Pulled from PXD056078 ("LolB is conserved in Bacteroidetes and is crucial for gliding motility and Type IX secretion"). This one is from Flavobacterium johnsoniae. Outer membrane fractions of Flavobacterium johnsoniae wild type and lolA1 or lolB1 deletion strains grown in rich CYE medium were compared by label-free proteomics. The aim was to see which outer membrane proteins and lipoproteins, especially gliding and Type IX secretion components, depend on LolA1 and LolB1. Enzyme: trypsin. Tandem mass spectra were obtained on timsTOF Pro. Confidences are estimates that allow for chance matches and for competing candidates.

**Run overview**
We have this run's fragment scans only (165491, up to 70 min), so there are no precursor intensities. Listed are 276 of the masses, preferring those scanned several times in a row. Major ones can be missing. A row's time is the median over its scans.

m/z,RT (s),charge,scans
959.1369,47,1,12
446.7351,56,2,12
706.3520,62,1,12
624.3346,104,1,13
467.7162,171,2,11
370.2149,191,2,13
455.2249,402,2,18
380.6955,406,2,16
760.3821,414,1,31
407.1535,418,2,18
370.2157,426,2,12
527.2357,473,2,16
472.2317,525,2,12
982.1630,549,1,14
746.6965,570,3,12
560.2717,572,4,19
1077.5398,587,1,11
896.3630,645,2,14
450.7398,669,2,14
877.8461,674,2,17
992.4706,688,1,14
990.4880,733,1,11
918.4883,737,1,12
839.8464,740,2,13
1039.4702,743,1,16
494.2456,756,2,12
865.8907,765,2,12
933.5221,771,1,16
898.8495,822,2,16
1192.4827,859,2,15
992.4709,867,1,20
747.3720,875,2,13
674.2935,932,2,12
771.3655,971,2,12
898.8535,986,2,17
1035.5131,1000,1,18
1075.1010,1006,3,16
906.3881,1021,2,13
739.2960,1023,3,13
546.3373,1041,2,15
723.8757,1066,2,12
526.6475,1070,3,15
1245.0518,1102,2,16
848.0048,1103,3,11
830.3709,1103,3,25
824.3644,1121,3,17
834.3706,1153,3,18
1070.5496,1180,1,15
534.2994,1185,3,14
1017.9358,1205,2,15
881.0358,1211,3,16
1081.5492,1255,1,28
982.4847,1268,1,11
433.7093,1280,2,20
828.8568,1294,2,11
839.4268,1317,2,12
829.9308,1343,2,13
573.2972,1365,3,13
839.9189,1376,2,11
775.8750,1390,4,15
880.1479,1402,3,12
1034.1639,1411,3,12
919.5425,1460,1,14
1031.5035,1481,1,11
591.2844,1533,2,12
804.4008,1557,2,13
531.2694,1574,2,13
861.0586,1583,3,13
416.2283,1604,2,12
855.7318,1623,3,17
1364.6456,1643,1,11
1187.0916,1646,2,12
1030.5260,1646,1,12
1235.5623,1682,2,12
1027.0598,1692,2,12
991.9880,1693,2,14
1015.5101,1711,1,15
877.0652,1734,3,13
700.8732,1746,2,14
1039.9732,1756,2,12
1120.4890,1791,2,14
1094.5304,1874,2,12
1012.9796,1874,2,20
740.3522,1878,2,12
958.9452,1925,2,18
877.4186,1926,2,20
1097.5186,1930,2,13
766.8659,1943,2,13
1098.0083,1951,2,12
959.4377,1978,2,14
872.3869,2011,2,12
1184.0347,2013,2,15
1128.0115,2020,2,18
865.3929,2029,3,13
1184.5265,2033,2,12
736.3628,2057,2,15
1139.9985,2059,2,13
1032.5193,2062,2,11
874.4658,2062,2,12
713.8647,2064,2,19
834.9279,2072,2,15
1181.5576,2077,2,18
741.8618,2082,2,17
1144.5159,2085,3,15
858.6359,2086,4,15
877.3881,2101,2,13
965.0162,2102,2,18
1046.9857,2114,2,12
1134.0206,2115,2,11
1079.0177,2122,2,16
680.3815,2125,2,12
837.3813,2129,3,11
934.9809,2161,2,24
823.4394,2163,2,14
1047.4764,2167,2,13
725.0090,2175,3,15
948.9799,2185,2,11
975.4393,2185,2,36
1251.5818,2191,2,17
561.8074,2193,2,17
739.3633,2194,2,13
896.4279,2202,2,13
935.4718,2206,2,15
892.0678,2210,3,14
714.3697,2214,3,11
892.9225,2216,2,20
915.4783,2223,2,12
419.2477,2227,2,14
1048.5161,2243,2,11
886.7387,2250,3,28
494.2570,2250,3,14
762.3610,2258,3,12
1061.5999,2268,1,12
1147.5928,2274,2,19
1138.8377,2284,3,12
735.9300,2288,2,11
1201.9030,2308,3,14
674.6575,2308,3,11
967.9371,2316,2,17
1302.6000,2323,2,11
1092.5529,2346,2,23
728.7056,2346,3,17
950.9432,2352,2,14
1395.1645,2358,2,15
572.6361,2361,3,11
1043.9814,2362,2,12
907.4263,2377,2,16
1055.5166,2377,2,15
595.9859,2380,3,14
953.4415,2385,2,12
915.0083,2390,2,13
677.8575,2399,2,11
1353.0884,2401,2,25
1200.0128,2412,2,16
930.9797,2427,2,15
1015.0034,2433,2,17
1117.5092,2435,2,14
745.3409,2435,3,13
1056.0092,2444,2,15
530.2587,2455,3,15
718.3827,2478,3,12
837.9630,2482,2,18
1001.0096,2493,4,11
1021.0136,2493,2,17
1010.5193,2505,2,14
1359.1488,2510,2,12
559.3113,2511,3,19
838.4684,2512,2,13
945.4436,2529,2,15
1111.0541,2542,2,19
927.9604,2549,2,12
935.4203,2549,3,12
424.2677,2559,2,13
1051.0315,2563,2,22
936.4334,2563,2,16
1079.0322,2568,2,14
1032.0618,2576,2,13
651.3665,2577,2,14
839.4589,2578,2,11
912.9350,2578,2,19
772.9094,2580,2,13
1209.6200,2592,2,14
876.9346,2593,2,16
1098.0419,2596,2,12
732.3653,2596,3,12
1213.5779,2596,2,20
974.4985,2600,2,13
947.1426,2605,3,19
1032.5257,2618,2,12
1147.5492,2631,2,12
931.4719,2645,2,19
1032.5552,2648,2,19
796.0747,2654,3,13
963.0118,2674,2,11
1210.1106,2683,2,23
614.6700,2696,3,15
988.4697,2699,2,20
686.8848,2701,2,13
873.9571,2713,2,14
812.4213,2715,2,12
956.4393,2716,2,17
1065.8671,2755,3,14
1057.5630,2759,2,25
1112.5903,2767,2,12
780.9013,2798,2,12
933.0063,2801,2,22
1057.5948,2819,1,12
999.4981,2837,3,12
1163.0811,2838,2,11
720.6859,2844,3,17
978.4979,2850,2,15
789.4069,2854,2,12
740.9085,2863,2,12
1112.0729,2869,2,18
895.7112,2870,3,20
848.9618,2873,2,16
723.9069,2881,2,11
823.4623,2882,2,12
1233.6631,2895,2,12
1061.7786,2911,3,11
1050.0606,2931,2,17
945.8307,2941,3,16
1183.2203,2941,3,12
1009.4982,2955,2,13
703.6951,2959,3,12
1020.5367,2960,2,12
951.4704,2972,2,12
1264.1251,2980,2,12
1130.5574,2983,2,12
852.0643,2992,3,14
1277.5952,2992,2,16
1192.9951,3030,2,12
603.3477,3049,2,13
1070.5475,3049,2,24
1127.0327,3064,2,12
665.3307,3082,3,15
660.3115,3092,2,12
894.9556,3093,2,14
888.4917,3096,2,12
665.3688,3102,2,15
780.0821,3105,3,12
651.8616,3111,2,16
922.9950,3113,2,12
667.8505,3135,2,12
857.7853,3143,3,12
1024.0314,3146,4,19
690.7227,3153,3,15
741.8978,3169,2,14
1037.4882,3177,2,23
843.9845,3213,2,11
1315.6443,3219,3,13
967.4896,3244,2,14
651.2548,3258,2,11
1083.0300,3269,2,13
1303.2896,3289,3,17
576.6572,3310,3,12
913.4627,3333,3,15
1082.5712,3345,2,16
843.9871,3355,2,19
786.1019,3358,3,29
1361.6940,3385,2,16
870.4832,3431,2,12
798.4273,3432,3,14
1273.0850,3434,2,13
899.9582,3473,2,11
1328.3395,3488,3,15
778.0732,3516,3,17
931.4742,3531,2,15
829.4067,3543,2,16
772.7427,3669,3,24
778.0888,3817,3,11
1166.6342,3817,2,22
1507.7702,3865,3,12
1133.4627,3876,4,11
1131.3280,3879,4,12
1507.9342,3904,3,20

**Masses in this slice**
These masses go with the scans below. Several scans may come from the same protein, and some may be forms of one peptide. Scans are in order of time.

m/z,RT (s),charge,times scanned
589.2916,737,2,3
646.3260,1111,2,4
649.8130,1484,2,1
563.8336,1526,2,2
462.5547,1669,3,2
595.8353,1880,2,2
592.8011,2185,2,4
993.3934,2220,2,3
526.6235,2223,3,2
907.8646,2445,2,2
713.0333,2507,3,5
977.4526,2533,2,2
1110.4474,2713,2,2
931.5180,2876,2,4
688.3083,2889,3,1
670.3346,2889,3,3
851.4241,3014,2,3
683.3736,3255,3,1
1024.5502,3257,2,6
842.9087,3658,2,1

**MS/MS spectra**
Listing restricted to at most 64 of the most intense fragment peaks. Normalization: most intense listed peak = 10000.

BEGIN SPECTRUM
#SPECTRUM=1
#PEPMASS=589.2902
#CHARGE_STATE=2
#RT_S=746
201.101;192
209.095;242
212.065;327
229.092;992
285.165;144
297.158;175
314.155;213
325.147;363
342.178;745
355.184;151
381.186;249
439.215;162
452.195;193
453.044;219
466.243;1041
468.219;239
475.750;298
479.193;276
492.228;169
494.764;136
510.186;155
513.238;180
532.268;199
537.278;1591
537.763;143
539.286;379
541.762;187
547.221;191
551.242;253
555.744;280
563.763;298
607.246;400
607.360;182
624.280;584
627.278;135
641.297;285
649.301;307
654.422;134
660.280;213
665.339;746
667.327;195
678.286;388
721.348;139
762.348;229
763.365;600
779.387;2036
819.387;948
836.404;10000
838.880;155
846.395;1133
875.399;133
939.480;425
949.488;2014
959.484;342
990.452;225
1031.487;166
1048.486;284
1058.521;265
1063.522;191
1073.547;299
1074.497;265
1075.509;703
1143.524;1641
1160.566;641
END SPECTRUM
Peak identities: [(201.101, "a2"), (212.065, "b2-NH3"), (229.092, "b2"), (285.165, "y2-H2O"), (325.147, "b3-NH3"), (342.178, "b3"), (381.186, "b4-H2O"), (466.243, "y3"), (513.238, "b5"), (532.268, "y9²⁺"), (537.278, "y4"), (624.280, "b6-NH3"), (641.297, "b6"), (665.339, "y5"), (762.348, "y6-NH3"), (779.387, "y6"), (819.387, "y7-NH3"), (836.404, "y7"), (875.399, "b8"), (949.488, "y8"), (1063.522, "y9")]
Hits: {"NNIGNQAYQR": "99%"}

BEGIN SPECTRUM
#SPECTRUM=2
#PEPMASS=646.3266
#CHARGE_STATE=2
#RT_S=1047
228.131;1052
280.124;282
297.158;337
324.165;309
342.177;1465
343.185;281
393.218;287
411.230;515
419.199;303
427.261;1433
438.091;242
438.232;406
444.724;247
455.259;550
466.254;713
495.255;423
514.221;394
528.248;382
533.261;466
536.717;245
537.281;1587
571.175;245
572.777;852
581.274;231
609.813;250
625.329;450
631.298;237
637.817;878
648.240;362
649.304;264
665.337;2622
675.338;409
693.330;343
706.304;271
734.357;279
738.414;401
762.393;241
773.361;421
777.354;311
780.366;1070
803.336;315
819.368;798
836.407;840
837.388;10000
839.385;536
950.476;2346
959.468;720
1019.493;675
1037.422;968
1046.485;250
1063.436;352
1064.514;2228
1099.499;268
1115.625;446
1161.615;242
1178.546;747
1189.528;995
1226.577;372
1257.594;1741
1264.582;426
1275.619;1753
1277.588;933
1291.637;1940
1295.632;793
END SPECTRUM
Peak identities: [(228.131, "b2"), (324.165, "b3-H2O"), (342.177, "b3"), (419.199, "y7²⁺"), (438.232, "b4-NH3"), (455.259, "b4"), (495.255, "b5-NH3"), (581.274, "y10-NH3²⁺"), (637.817, "precursor-NH3²⁺"), (649.304, "y5-NH3"), (780.366, "y6"), (819.368, "y7-H2O"), (837.388, "y7"), (950.476, "y8"), (1046.485, "y9-H2O"), (1064.514, "y9"), (1099.499, "b10-H2O"), (1178.546, "y10"), (1291.637, "precursor")]
Hits: {"LNNIGNQAYER": "99%"}

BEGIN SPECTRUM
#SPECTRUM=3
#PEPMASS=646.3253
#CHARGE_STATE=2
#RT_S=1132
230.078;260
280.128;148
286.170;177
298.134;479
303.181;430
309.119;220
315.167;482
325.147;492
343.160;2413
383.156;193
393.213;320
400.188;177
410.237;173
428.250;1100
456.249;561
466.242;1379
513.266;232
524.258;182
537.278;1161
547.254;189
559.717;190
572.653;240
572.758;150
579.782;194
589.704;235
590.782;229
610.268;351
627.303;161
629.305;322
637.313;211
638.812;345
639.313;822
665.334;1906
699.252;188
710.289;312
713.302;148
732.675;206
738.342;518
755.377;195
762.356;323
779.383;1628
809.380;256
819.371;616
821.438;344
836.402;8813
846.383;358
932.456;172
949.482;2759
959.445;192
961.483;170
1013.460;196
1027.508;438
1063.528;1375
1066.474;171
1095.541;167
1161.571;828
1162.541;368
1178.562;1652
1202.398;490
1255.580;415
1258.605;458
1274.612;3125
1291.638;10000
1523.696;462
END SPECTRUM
Compared with scan 1, this peptide measures about 114.07 Da heavier. Shared peaks include scan 1's y3, y4, y5, y6, y7, y8 and y9. Shifted by that mass: that scan's b2 to 343.160 (b3 here), b3 to 456.249 (b4 here), b5 to 627.303 (b6 here), b6 to 755.377 (b7 here).
Peak identities: [(230.078, "internal N[Deamidated]N"), (303.181, "y2"), (315.167, "a3"), (325.147, "b3-H2O"), (343.160, "b3"), (428.250, "a4"), (456.249, "b4"), (466.242, "y3"), (513.266, "b5"), (537.278, "y4"), (627.303, "b6"), (637.313, "precursor-H2O²⁺"), (665.334, "y5"), (738.342, "b7-NH3"), (755.377, "b7"), (762.356, "y6-NH3"), (779.383, "y6"), (809.380, "b8-NH3"), (819.371, "y7-NH3"), (836.402, "y7"), (932.456, "y8-NH3"), (949.482, "y8"), (1063.528, "y9"), (1178.562, "y10"), (1291.638, "precursor")]
Hits: {"LN[Deamidated]NIGNQAYQR": "98%"}

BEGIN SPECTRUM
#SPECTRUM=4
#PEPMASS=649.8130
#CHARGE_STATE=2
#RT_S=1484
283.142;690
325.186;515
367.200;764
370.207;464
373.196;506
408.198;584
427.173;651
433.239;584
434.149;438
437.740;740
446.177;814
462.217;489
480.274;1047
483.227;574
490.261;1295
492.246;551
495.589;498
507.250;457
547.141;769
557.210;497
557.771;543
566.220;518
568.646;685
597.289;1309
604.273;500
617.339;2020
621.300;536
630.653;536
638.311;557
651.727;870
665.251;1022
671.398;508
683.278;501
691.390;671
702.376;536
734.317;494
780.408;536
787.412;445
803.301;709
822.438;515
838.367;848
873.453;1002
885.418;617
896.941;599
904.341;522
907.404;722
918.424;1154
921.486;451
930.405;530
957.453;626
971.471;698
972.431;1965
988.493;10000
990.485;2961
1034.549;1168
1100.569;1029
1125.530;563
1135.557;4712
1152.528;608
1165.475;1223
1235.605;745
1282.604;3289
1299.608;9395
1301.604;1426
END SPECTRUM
Peak identities: [(283.142, "a2"), (367.200, "y3"), (480.274, "y4"), (617.339, "y5"), (665.251, "b6-NH3"), (873.453, "y8"), (971.471, "y9-NH3"), (972.431, "b9-NH3"), (988.493, "y9"), (1135.557, "y10"), (1152.528, "b10")]
Hits: {"YFDANAHLGYK": "99%"}

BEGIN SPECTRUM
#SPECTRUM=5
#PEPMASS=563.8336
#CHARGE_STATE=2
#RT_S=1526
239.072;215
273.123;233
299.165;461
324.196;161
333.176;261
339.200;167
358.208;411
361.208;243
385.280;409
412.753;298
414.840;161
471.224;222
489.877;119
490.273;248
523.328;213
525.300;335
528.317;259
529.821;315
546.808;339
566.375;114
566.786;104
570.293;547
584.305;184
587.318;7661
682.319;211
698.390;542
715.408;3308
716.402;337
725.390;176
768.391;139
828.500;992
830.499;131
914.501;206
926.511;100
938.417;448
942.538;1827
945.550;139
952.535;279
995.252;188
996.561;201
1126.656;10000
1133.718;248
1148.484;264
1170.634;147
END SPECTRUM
Peak identities: [(273.123, "y2-NH3"), (358.208, "y6²⁺"), (523.328, "b5-NH3"), (528.317, "y9²⁺"), (570.293, "y5-NH3"), (587.318, "y5"), (698.390, "y6-NH3"), (715.408, "y6"), (828.500, "y7"), (942.538, "y8"), (952.535, "b9"), (1126.656, "precursor")]
Hits: {"ALNIKPLSDR": "99%"}

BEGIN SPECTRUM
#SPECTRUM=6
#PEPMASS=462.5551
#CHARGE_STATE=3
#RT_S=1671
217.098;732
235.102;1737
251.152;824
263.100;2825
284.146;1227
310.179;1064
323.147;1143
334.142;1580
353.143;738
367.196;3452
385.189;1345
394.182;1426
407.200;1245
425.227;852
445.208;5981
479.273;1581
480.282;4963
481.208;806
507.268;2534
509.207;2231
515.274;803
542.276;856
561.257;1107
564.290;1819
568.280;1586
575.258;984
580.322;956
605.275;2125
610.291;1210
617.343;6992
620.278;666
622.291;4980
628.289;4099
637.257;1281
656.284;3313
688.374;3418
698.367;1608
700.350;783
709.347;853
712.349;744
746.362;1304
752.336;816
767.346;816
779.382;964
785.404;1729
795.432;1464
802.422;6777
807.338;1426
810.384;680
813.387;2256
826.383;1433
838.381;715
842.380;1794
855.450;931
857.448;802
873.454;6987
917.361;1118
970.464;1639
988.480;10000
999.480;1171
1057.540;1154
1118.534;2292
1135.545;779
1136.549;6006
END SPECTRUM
Against scan 4, this peptide measures about 87.03 Da heavier. Recurring here: that scan's y3, y4, y5, y8, y9 and y10.
Peak identities: [(310.179, "y2"), (323.147, "internal NAH"), (334.142, "internal FDA"), (367.196, "y3"), (394.182, "internal ANAH"), (480.282, "y4"), (568.280, "y10²⁺"), (617.343, "y5"), (620.278, "b11²⁺"), (688.374, "y6"), (785.404, "y7-NH3"), (802.422, "y7"), (873.454, "y8"), (970.464, "y9-H2O"), (988.480, "y9"), (1118.534, "y10-NH3"), (1135.545, "y10")]
Hits: {"SYFDANAHLGYK": "99%"}

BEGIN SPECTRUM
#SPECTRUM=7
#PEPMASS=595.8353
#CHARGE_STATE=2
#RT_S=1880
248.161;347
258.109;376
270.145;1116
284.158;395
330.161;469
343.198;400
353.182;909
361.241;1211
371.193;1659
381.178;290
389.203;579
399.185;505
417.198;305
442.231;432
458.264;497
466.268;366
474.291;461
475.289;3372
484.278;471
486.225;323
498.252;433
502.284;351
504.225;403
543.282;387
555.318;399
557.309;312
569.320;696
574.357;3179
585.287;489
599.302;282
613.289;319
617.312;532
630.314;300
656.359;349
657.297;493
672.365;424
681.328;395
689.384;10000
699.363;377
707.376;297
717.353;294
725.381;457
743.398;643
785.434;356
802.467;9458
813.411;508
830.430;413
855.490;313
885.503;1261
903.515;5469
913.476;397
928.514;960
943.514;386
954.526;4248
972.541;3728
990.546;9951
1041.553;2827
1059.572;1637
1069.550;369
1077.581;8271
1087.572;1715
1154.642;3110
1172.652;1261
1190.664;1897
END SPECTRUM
Peak identities: [(248.161, "y2"), (270.145, "b3-H2O"), (361.241, "y3"), (371.193, "b4-H2O"), (389.203, "b4"), (417.198, "internal STLD"), (442.231, "internal LDVN"), (458.264, "y4-NH3"), (474.291, "a5"), (475.289, "y4"), (484.278, "b5-H2O"), (502.284, "b5"), (574.357, "y5"), (599.302, "b6-H2O"), (617.312, "b6"), (689.384, "y6"), (785.434, "y7-NH3"), (802.467, "y7"), (830.430, "b8"), (885.503, "y8-H2O"), (903.515, "y8"), (943.514, "b9"), (972.541, "y9-H2O"), (990.546, "y9"), (1059.572, "y10-H2O"), (1077.581, "y10"), (1190.664, "precursor")]
Hits: {"LSSTLDVNITK": "99%"}

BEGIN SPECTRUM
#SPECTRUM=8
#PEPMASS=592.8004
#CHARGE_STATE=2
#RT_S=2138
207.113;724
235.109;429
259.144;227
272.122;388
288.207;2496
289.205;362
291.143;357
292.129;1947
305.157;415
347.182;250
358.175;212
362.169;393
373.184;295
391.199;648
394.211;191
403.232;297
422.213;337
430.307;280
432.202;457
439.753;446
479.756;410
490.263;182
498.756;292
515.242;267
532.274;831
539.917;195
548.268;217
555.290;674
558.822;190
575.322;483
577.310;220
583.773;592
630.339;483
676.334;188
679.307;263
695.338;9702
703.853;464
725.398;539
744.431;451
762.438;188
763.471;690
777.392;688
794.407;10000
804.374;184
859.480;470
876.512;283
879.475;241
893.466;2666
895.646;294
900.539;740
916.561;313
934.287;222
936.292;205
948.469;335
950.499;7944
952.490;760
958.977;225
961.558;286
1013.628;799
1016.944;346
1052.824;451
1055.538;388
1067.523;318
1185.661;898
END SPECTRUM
Peak identities: [(207.113, "a2"), (235.109, "b2"), (288.207, "y2"), (292.129, "b3"), (373.184, "b4-H2O"), (391.199, "b4"), (403.232, "y3"), (490.263, "b5"), (515.242, "y4-NH3"), (532.274, "y4"), (695.338, "y5"), (794.407, "y6"), (893.466, "y7"), (950.499, "y8")]
Hits: {"SFGVVYEDIR": "99%"}

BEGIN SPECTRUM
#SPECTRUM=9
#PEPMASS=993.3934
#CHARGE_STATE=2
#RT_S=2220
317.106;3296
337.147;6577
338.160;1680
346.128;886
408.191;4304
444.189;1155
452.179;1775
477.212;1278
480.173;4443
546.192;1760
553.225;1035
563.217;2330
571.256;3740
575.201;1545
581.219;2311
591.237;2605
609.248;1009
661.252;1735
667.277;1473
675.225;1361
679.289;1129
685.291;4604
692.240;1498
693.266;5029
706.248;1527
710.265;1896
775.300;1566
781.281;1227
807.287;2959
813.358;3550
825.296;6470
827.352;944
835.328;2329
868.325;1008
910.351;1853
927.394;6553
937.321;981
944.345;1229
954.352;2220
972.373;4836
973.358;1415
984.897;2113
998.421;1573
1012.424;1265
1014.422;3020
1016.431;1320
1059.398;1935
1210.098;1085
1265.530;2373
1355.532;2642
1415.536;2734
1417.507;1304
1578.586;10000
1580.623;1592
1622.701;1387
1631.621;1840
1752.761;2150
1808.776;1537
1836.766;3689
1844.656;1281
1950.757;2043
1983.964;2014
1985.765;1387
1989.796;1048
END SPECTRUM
Peak identities: [(317.106, "b3"), (337.147, "y3"), (408.191, "y4"), (452.179, "a4"), (477.212, "internal FSNQ"), (480.173, "b4"), (553.225, "a5"), (563.217, "b5-H2O"), (571.256, "y5"), (581.219, "b5"), (685.291, "y6"), (692.240, "b6-H2O"), (710.265, "b6"), (807.287, "b7-H2O"), (813.358, "y7"), (825.296, "b7"), (910.351, "y8-NH3"), (927.394, "y8"), (954.352, "b8-H2O"), (972.373, "b8"), (984.897, "precursor-NH3²⁺"), (1014.422, "y9"), (1059.398, "b9"), (1415.536, "b12"), (1578.586, "b13"), (1631.621, "b14-H2O")]
Hits: {"SNDYTEDFSNQNYAFGN": "99%"}

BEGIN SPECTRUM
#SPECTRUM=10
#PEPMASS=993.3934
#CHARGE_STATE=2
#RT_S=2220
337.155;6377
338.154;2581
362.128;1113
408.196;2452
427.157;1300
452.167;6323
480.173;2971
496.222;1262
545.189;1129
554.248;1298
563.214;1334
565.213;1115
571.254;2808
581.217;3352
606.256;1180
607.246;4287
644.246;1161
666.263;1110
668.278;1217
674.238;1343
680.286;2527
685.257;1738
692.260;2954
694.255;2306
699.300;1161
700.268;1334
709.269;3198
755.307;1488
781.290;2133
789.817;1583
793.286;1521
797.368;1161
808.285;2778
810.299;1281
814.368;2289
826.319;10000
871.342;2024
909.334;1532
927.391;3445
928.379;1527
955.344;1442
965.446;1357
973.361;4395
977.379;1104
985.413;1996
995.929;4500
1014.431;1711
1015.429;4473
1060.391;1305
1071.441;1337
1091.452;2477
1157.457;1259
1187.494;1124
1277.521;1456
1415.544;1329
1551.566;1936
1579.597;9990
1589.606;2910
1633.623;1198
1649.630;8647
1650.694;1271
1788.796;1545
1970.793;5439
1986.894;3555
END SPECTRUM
The same precursor as scan 9 and at about the same time. Recurring here: that scan's b4, b5, b12, y3, y5, y8 and y9.
Peak identities: [(337.155, "y3"), (480.173, "b4"), (496.222, "internal NYAF"), (563.214, "b5-H2O"), (571.254, "y5"), (581.217, "b5"), (668.278, "y6-NH3"), (692.260, "b6-H2O"), (927.391, "y8"), (955.344, "b8-NH3"), (1014.431, "y9"), (1415.544, "b12"), (1649.630, "b14")]
Hits: {"SNDYTEDFSNQNYAFGN": "90%"}

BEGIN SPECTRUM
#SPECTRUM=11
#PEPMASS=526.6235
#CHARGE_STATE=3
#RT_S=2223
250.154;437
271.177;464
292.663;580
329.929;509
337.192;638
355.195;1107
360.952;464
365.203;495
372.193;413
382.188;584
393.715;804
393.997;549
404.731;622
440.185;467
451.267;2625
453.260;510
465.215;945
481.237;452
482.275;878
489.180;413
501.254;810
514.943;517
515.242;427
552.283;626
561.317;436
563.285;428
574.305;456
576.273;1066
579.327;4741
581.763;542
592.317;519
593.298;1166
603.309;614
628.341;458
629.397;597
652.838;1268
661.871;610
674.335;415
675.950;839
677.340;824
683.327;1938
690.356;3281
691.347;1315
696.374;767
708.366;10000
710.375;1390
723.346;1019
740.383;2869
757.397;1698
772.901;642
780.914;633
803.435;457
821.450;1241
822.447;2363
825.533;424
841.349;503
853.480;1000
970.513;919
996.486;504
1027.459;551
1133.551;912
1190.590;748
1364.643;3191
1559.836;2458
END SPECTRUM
Peak identities: [(271.177, "y2-NH3"), (337.192, "b3-NH3"), (451.267, "y3"), (482.275, "b4"), (561.317, "y4-H2O"), (579.327, "y4"), (592.317, "b5-H2O"), (593.298, "b5-NH3"), (652.838, "y10-NH3²⁺"), (690.356, "y5-H2O"), (691.347, "y5-NH3"), (708.366, "y5"), (740.383, "b6-NH3"), (757.397, "b6"), (803.435, "y6-H2O"), (821.450, "y6")]
Hits: {"QKPQQFIEQYLR": "90%"}

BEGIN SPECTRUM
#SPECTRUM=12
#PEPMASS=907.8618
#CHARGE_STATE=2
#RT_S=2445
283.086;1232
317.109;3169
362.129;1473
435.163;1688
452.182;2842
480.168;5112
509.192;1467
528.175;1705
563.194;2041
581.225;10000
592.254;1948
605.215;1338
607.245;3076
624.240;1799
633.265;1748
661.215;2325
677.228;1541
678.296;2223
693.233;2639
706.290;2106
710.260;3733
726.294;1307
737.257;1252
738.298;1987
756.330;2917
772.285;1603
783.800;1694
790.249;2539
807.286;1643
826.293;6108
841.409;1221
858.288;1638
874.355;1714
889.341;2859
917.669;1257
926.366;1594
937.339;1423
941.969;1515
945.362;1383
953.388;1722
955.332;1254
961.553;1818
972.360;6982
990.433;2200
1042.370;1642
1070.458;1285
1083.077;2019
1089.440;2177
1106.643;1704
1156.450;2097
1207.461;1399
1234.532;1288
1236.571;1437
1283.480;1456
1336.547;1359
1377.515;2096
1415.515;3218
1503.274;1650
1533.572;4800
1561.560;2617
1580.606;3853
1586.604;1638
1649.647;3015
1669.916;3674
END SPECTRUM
Compared with scan 9, this peptide measures about 171.06 Da lighter. Shared peaks include scan 9's b3, b4, b5, b6, b8 and b12. Shifted by that mass: scan 9's y8 to 756.330 (y6 here).
Peak identities: [(317.109, "b3"), (480.168, "b4"), (581.225, "b5"), (693.233, "b6-NH3"), (710.260, "b6"), (756.330, "y6"), (807.286, "b7-H2O"), (955.332, "b8-NH3"), (972.360, "b8"), (990.433, "y8"), (1042.370, "b9-NH3"), (1283.480, "b11-H2O"), (1415.515, "b12"), (1561.560, "b13-NH3"), (1649.647, "b14")]
Hits: {"SNDYTEDFSNQNYAF": "99%"}

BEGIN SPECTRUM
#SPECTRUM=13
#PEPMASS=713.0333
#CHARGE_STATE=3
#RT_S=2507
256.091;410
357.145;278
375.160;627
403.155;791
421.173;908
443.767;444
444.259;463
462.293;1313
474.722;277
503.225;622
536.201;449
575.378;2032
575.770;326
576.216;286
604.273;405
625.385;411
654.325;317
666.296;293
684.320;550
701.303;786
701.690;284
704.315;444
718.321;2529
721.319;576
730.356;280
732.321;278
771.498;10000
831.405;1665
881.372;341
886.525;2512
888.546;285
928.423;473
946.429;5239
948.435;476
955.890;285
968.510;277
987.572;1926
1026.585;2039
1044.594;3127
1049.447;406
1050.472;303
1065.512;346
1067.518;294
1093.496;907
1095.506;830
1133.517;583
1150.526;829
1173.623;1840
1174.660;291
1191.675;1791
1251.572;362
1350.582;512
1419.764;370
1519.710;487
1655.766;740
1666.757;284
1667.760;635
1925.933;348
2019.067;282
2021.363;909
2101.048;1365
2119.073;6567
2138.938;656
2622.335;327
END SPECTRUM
Peak identities: [(421.173, "internal DFGT"), (443.767, "y8²⁺"), (462.293, "y4"), (503.225, "b4"), (575.378, "y5"), (575.770, "b10²⁺"), (604.273, "b5"), (701.303, "b6-NH3"), (718.321, "b6"), (732.321, "b13²⁺"), (771.498, "y7"), (831.405, "b7"), (886.525, "y8"), (928.423, "b8-H2O"), (946.429, "b8"), (987.572, "y9"), (1026.585, "y10-H2O"), (1044.594, "y10"), (1093.496, "b9"), (1150.526, "b10"), (1191.675, "y11"), (1251.572, "b11"), (1419.764, "y13")]
Hits: {"KDMQTNLDFGTDPVITTLK": "99%"}

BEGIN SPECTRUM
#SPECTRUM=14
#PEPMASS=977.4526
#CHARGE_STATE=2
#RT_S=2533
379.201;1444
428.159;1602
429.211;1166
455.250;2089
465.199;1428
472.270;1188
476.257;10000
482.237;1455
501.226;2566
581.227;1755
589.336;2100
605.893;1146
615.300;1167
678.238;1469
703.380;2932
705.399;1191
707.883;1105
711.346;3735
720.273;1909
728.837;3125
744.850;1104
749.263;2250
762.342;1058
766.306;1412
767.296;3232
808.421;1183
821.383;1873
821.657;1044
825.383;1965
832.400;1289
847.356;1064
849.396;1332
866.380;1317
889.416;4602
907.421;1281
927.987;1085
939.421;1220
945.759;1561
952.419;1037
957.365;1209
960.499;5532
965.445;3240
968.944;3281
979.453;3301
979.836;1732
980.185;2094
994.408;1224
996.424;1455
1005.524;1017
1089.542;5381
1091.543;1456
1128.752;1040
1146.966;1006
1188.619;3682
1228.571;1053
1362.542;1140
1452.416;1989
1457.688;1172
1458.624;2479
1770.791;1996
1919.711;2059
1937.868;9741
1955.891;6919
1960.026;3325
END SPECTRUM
Peak identities: [(379.201, "y3"), (476.257, "y4"), (581.227, "b5"), (589.336, "y5"), (678.238, "b6-NH3"), (703.380, "y6"), (744.850, "y13²⁺"), (749.263, "b7-NH3"), (766.306, "b7"), (847.356, "b8-H2O"), (960.499, "y8"), (968.944, "precursor-NH3²⁺"), (994.408, "b9"), (1089.542, "y9"), (1188.619, "y10")]
Hits: {"SYNTDNAVEAWNLPTMK": "99%"}

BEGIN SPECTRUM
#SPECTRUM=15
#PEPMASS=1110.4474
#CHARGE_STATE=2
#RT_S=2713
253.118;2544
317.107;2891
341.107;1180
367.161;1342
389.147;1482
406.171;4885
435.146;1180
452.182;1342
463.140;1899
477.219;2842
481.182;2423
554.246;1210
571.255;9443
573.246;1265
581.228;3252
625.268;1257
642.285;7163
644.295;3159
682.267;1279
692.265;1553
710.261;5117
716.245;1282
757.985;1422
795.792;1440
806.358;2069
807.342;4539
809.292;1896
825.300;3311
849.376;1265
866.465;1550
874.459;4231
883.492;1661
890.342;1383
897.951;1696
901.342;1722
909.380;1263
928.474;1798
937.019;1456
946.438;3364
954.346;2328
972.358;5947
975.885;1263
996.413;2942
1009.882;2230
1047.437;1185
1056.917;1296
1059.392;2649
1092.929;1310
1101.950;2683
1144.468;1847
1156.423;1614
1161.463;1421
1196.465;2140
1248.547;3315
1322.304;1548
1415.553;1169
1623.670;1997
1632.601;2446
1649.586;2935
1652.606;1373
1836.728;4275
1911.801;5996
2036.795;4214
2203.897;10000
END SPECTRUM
Compared with scan 9, this peptide measures about 234.11 Da heavier. The peaks in common include that scan's b3, b5, b6, b7, b8, b9 and b12. Moved by the same mass: scan 9's y3 to 571.255 (y5 here), y4 to 642.285 (y6 here), y9 to 1248.547 (y11 here).
Peak identities: [(253.118, "y2"), (317.107, "b3"), (367.161, "y3"), (406.171, "y4-H2O"), (463.140, "b4-NH3"), (571.255, "y5"), (581.228, "b5"), (625.268, "y6-NH3"), (642.285, "y6"), (682.267, "a6"), (692.265, "b6-H2O"), (710.261, "b6"), (825.300, "b7"), (954.346, "b8-H2O"), (972.358, "b8"), (1047.437, "y9"), (1059.392, "b9"), (1101.950, "precursor-NH3²⁺"), (1144.468, "y10-NH3"), (1156.423, "b10-NH3"), (1248.547, "y11"), (1415.553, "b12"), (1632.601, "b14-NH3"), (1836.728, "b16-NH3"), (2036.795, "b18-H2O")]
Hits: {"SNDYTEDFSNQNYAFGNSF": "99%"}

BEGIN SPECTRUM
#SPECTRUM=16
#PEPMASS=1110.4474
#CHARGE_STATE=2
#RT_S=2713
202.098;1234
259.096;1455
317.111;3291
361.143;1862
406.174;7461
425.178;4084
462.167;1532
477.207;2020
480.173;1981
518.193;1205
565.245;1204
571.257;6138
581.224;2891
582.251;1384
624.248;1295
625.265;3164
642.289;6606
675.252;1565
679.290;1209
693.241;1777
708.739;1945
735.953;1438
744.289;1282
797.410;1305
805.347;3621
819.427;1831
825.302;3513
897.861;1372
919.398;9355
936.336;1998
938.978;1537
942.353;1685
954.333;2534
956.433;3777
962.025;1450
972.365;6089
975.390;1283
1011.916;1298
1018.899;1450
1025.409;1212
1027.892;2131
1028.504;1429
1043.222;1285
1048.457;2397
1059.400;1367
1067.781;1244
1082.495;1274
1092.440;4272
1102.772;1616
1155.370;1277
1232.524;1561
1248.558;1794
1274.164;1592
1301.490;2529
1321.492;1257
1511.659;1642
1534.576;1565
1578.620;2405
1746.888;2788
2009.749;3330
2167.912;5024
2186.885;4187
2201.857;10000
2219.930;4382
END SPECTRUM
The same precursor as scan 15 and at about the same time. Shared peaks include that scan's b3, b5, b7, b8, b9, y5, y6 and y11.
Peak identities: [(317.111, "b3"), (406.174, "y4-H2O"), (462.167, "b4-H2O"), (480.173, "b4"), (571.257, "y5"), (581.224, "b5"), (625.265, "y6-NH3"), (642.289, "y6"), (693.241, "b6-NH3"), (805.347, "y7"), (825.302, "b7"), (919.398, "y8"), (954.333, "b8-H2O"), (972.365, "b8"), (1059.400, "b9"), (1248.558, "y11"), (1301.490, "b11"), (1578.620, "b13")]
Hits: {"SNDYTEDFSNQNYAFGNSF": "99%"}

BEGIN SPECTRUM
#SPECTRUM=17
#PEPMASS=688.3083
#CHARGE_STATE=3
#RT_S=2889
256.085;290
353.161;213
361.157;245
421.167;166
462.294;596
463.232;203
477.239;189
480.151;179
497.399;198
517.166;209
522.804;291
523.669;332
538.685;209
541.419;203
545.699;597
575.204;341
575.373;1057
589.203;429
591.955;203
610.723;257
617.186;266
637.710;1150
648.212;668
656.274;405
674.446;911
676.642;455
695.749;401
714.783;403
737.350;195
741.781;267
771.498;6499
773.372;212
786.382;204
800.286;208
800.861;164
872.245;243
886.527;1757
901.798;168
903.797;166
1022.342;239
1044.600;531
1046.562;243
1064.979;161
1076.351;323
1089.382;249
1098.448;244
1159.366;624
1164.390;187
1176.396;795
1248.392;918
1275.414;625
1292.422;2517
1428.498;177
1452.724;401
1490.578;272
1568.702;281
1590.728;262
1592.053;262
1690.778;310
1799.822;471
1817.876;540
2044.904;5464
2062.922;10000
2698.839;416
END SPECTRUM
Peak identities: [(462.294, "y4"), (522.804, "y10²⁺"), (575.373, "y5"), (589.203, "b5-NH3"), (674.446, "y6"), (771.498, "y7"), (786.382, "y14²⁺"), (886.527, "y8"), (1044.600, "y10"), (1076.351, "b9"), (1275.414, "b11-NH3"), (1292.422, "b11"), (2062.922, "precursor")]
Hits: {"DM[Oxidation]QTNLDFGTDPVITTLK with a calcium ion in place of two protons (+37.947 Da) (unlocalised)": "40%"}

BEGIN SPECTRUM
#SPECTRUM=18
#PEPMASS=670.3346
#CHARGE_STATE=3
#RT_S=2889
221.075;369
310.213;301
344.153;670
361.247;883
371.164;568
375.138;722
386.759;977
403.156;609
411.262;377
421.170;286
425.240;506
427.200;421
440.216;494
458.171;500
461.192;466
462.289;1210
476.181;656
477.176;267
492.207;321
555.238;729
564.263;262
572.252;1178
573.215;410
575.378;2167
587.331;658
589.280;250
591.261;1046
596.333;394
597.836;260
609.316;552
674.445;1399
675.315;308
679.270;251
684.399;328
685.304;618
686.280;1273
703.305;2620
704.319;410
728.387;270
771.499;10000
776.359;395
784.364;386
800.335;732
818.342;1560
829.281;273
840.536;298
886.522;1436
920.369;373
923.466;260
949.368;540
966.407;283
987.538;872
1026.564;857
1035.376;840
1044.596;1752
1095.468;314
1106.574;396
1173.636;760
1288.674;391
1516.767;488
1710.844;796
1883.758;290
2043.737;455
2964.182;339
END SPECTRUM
Relative to scan 13, the neutral mass is about 128.10 Da lighter. Shared peaks include that scan's y4, y5, y7, y8 and y10. Moved by the same mass: that scan's b4 to 375.138 (b3 here), b5 to 476.181 (b4 here), b7 to 703.305 (b6 here), b8 to 818.342 (b7 here).
Peak identities: [(310.213, "internal PVI"), (361.247, "y3"), (375.138, "b3"), (411.262, "internal PVIT"), (421.170, "internal DFGT"), (425.240, "internal DPVI"), (458.171, "b4-H2O"), (462.289, "y4"), (476.181, "b4"), (575.378, "y5"), (587.331, "y11-H2O²⁺"), (596.333, "y11²⁺"), (674.445, "y6"), (675.315, "a6"), (685.304, "b6-H2O"), (686.280, "b6-NH3"), (703.305, "b6"), (771.499, "y7"), (800.335, "b7-H2O"), (818.342, "b7"), (886.522, "y8"), (1026.564, "y10-H2O"), (1044.596, "y10"), (1173.636, "y11-H2O"), (1288.674, "y12-H2O"), (1516.767, "y14-NH3")]
Hits: {"DMQTNLDFGTDPVITTLK": "99%"}

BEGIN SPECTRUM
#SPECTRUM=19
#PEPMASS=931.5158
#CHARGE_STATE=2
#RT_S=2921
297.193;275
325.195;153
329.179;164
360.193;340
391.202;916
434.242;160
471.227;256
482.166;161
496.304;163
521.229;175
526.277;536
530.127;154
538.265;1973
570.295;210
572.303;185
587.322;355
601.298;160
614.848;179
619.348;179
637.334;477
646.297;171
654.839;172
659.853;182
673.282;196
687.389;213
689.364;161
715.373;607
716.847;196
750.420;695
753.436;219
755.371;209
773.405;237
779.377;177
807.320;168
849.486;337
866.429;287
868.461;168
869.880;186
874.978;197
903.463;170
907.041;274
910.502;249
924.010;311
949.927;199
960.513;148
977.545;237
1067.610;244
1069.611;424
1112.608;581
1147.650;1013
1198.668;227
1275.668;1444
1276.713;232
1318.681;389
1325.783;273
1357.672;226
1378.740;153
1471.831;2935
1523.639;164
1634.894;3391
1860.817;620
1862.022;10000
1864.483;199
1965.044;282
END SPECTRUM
Peak identities: [(360.193, "internal YPV"), (391.202, "b3"), (471.227, "b4-NH3"), (538.265, "y5"), (570.295, "b5-NH3"), (587.322, "b5"), (637.334, "y6"), (687.389, "a6"), (715.373, "b6"), (750.420, "y7"), (755.371, "b7-NH3"), (849.486, "y8"), (868.461, "b8-NH3"), (874.978, "y16²⁺"), (960.513, "y9-NH3"), (977.545, "y9"), (1112.608, "b10"), (1147.650, "y11"), (1471.831, "y14"), (1634.894, "y15"), (1862.022, "precursor")]
Hits: {"LNYPVQGLQVLVGGNYK": "99%"}

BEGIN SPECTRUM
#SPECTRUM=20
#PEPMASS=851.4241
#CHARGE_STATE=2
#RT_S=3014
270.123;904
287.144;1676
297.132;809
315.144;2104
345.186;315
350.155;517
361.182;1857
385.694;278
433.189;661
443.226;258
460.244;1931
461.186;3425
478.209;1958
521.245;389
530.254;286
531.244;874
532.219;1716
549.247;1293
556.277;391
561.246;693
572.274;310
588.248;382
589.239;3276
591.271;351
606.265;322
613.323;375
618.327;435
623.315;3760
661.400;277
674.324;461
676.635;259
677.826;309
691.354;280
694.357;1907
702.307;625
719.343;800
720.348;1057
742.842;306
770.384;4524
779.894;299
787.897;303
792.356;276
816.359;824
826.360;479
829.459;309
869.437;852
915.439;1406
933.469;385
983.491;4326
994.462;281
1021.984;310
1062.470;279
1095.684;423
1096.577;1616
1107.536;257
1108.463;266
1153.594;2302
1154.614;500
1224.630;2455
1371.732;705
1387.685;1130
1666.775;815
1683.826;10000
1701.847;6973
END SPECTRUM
Peak identities: [(297.132, "b2-H2O"), (315.144, "b2"), (361.182, "y3"), (443.226, "y4-NH3"), (460.244, "y4"), (461.186, "b3-NH3"), (478.209, "b3"), (521.245, "a4"), (531.244, "b4-H2O"), (532.219, "b4-NH3"), (549.247, "b4"), (588.248, "b5-H2O"), (589.239, "b5-NH3"), (606.265, "b5"), (623.315, "y5"), (691.354, "a6"), (694.357, "y12²⁺"), (719.343, "b6"), (770.384, "y6"), (816.359, "b7-NH3"), (869.437, "y7"), (915.439, "b8-NH3"), (983.491, "y8"), (1096.577, "y9"), (1153.594, "y10"), (1224.630, "y11"), (1387.685, "y12")]
Hits: {"QWYAGLNVFYVGER": "99%"}

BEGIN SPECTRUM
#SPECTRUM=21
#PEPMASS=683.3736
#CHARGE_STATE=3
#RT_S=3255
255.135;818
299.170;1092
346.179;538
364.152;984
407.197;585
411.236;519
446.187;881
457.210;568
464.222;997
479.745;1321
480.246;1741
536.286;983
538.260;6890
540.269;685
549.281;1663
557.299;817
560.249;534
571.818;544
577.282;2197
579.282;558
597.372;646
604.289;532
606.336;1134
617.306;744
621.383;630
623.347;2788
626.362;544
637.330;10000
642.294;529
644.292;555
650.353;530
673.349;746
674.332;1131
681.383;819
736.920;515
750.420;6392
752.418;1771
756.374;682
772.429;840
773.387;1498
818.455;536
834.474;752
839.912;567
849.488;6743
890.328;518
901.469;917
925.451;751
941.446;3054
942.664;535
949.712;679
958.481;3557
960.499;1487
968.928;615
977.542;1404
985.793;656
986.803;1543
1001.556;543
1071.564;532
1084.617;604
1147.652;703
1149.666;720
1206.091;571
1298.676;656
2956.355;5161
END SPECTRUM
Against scan 19, this peptide measures about 186.08 Da heavier. Shared peaks include that scan's y5, y6, y7, y8, y9 and y11. Moved by the same mass: scan 19's b3 to 577.282 (b4 here), b5 to 773.387 (b6 here), b6 to 901.469 (b7 here), b10 to 1298.676 (b11 here).
Peak identities: [(299.170, "internal QGL"), (407.197, "y3-NH3"), (464.222, "y4-NH3"), (538.260, "y5"), (549.281, "a4"), (560.249, "b4-NH3"), (577.282, "b4"), (637.330, "y6"), (674.332, "b5"), (750.420, "y7"), (756.374, "b6-NH3"), (773.387, "b6"), (849.488, "y8"), (901.469, "b7"), (941.446, "b8-NH3"), (958.481, "b8"), (960.499, "y9-NH3"), (977.542, "y9"), (1071.564, "b9"), (1147.652, "y11"), (1298.676, "b11")]
Hits: {"WLNYPVQGLQVLVGGNYK": "99%"}

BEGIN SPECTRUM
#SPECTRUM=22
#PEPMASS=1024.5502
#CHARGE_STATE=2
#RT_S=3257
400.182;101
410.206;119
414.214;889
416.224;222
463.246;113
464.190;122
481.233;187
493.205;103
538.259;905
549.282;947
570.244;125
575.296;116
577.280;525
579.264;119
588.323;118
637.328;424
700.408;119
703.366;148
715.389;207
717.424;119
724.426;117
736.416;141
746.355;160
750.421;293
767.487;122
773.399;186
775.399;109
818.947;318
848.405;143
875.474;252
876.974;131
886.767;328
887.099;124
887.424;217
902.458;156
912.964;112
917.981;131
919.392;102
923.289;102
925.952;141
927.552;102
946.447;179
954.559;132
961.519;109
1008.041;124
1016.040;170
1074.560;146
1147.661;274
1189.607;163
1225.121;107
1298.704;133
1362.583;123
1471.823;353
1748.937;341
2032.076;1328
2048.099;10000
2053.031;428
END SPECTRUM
Same neutral mass as scan 21, in a different charge state and at about the same time. Recurring here: scan 21's b4, b6, b11, y5, y6, y7 and y11.
Peak identities: [(414.214, "b3"), (481.233, "y4"), (538.259, "y5"), (549.282, "a4"), (577.280, "b4"), (637.328, "y6"), (736.416, "y14²⁺"), (750.421, "y7"), (773.399, "b6"), (1016.040, "precursor-NH3²⁺"), (1147.661, "y11"), (1298.704, "b11"), (1471.823, "y14"), (1748.937, "y16"), (2048.099, "precursor")]
Hits: {"WLNYPVQGLQVLVGGNYK": "99%"}

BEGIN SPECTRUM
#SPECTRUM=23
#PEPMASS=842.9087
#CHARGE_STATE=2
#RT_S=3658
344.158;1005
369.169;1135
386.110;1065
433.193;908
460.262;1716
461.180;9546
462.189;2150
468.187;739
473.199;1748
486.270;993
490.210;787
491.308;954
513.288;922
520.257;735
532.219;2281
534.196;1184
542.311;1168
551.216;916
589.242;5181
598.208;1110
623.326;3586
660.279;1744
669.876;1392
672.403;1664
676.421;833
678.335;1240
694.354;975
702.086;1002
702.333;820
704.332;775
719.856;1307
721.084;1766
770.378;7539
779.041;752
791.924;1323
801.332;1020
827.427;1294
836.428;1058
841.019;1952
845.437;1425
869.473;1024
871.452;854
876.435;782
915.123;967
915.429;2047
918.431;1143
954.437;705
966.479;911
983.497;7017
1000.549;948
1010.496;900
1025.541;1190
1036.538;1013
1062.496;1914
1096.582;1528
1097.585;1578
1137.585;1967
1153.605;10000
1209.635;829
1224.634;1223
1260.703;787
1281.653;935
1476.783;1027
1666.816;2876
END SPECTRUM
Relative to scan 20, the neutral mass is about 17.03 Da lighter. Shared peaks include that scan's y5, y6, y8, y9, y10, y11 and y12²⁺. Moved by the same mass: that scan's b3 to 461.180, b4 to 532.219, b5 to 589.242.
Peak identities: [(344.158, "y3-NH3"), (433.193, "a3"), (461.180, "b3"), (532.219, "b4"), (589.242, "b5"), (623.326, "y5"), (694.354, "y12²⁺"), (702.333, "b6"), (770.378, "y6"), (915.429, "b8"), (966.479, "y8-NH3"), (983.497, "y8"), (1062.496, "b9"), (1096.582, "y9"), (1097.585, "y9 iso1"), (1153.605, "y10"), (1224.634, "y11")]
Hits: {"[Gln->pyro-Glu]-QWYAGLNVFYVGER": "99%"}

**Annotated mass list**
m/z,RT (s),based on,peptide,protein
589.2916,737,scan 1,NNIGNQAYQR,TonB-dependent receptor (A5FHN6)
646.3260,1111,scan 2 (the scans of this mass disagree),LNNIGNQAYER,TonB-dependent receptor (A5FHN6) (or a close relative)
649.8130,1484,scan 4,YFDANAHLGYK,TonB-dependent receptor (A5FHN6)
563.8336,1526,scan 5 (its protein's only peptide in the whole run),ALNIKPLSDR,groES (rests on one peptide)
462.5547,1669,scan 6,SYFDANAHLGYK,TonB-dependent receptor (A5FHN6)
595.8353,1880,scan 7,LSSTLDVNITK,TonB-dependent receptor (A5FHN6)
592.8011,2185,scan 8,SFGVVYEDIR,TonB-dependent receptor (A5FHN6)
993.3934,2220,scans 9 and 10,SNDYTEDFSNQNYAFGN,TonB-dependent receptor (A5FHN6)
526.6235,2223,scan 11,QKPQQFIEQYLR,YkgJ family cysteine cluster protein (A0A1M5T644)
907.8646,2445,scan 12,SNDYTEDFSNQNYAF,TonB-dependent receptor (A5FHN6)
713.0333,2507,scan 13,KDMQTNLDFGTDPVITTLK,TonB-dependent receptor (A5FHN6)
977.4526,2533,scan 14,SYNTDNAVEAWNLPTMK,TonB-dependent receptor (A5FHN6)
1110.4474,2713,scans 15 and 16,SNDYTEDFSNQNYAFGNSF,TonB-dependent receptor (A5FHN6)
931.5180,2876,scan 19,LNYPVQGLQVLVGGNYK,TonB-dependent receptor (A5FHN6)
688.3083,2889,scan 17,DM[Oxidation]QTNLDFGTDPVITTLK with a calcium ion in place of two protons (+37.947 Da) (unlocalised) (only a guess),"TonB-dependent receptor (A5FHN6), if the peptide is right"
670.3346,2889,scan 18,DMQTNLDFGTDPVITTLK,TonB-dependent receptor (A5FHN6)
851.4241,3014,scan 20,QWYAGLNVFYVGER,TonB-dependent receptor (A5FHN6)
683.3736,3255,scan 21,WLNYPVQGLQVLVGGNYK,TonB-dependent receptor (A5FHN6)
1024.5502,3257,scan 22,WLNYPVQGLQVLVGGNYK,TonB-dependent receptor (A5FHN6)
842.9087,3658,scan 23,[Gln->pyro-Glu]-QWYAGLNVFYVGER,TonB-dependent receptor (A5FHN6)

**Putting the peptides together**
- Scans 1, 2, 3, 4, 6, 7, 8, 9, 10, 12, 13, 14, 15, 16, 18, 19, 20, 21, 22 and 23: 16 peptides of TonB-dependent receptor (Fjoh_2248, A5FHN6). These scans cover residues 419-445, 471-543 and 554-582 of its 585 residues. 1 of the peptides could also come from a close relative. Scan 17 may belong here too.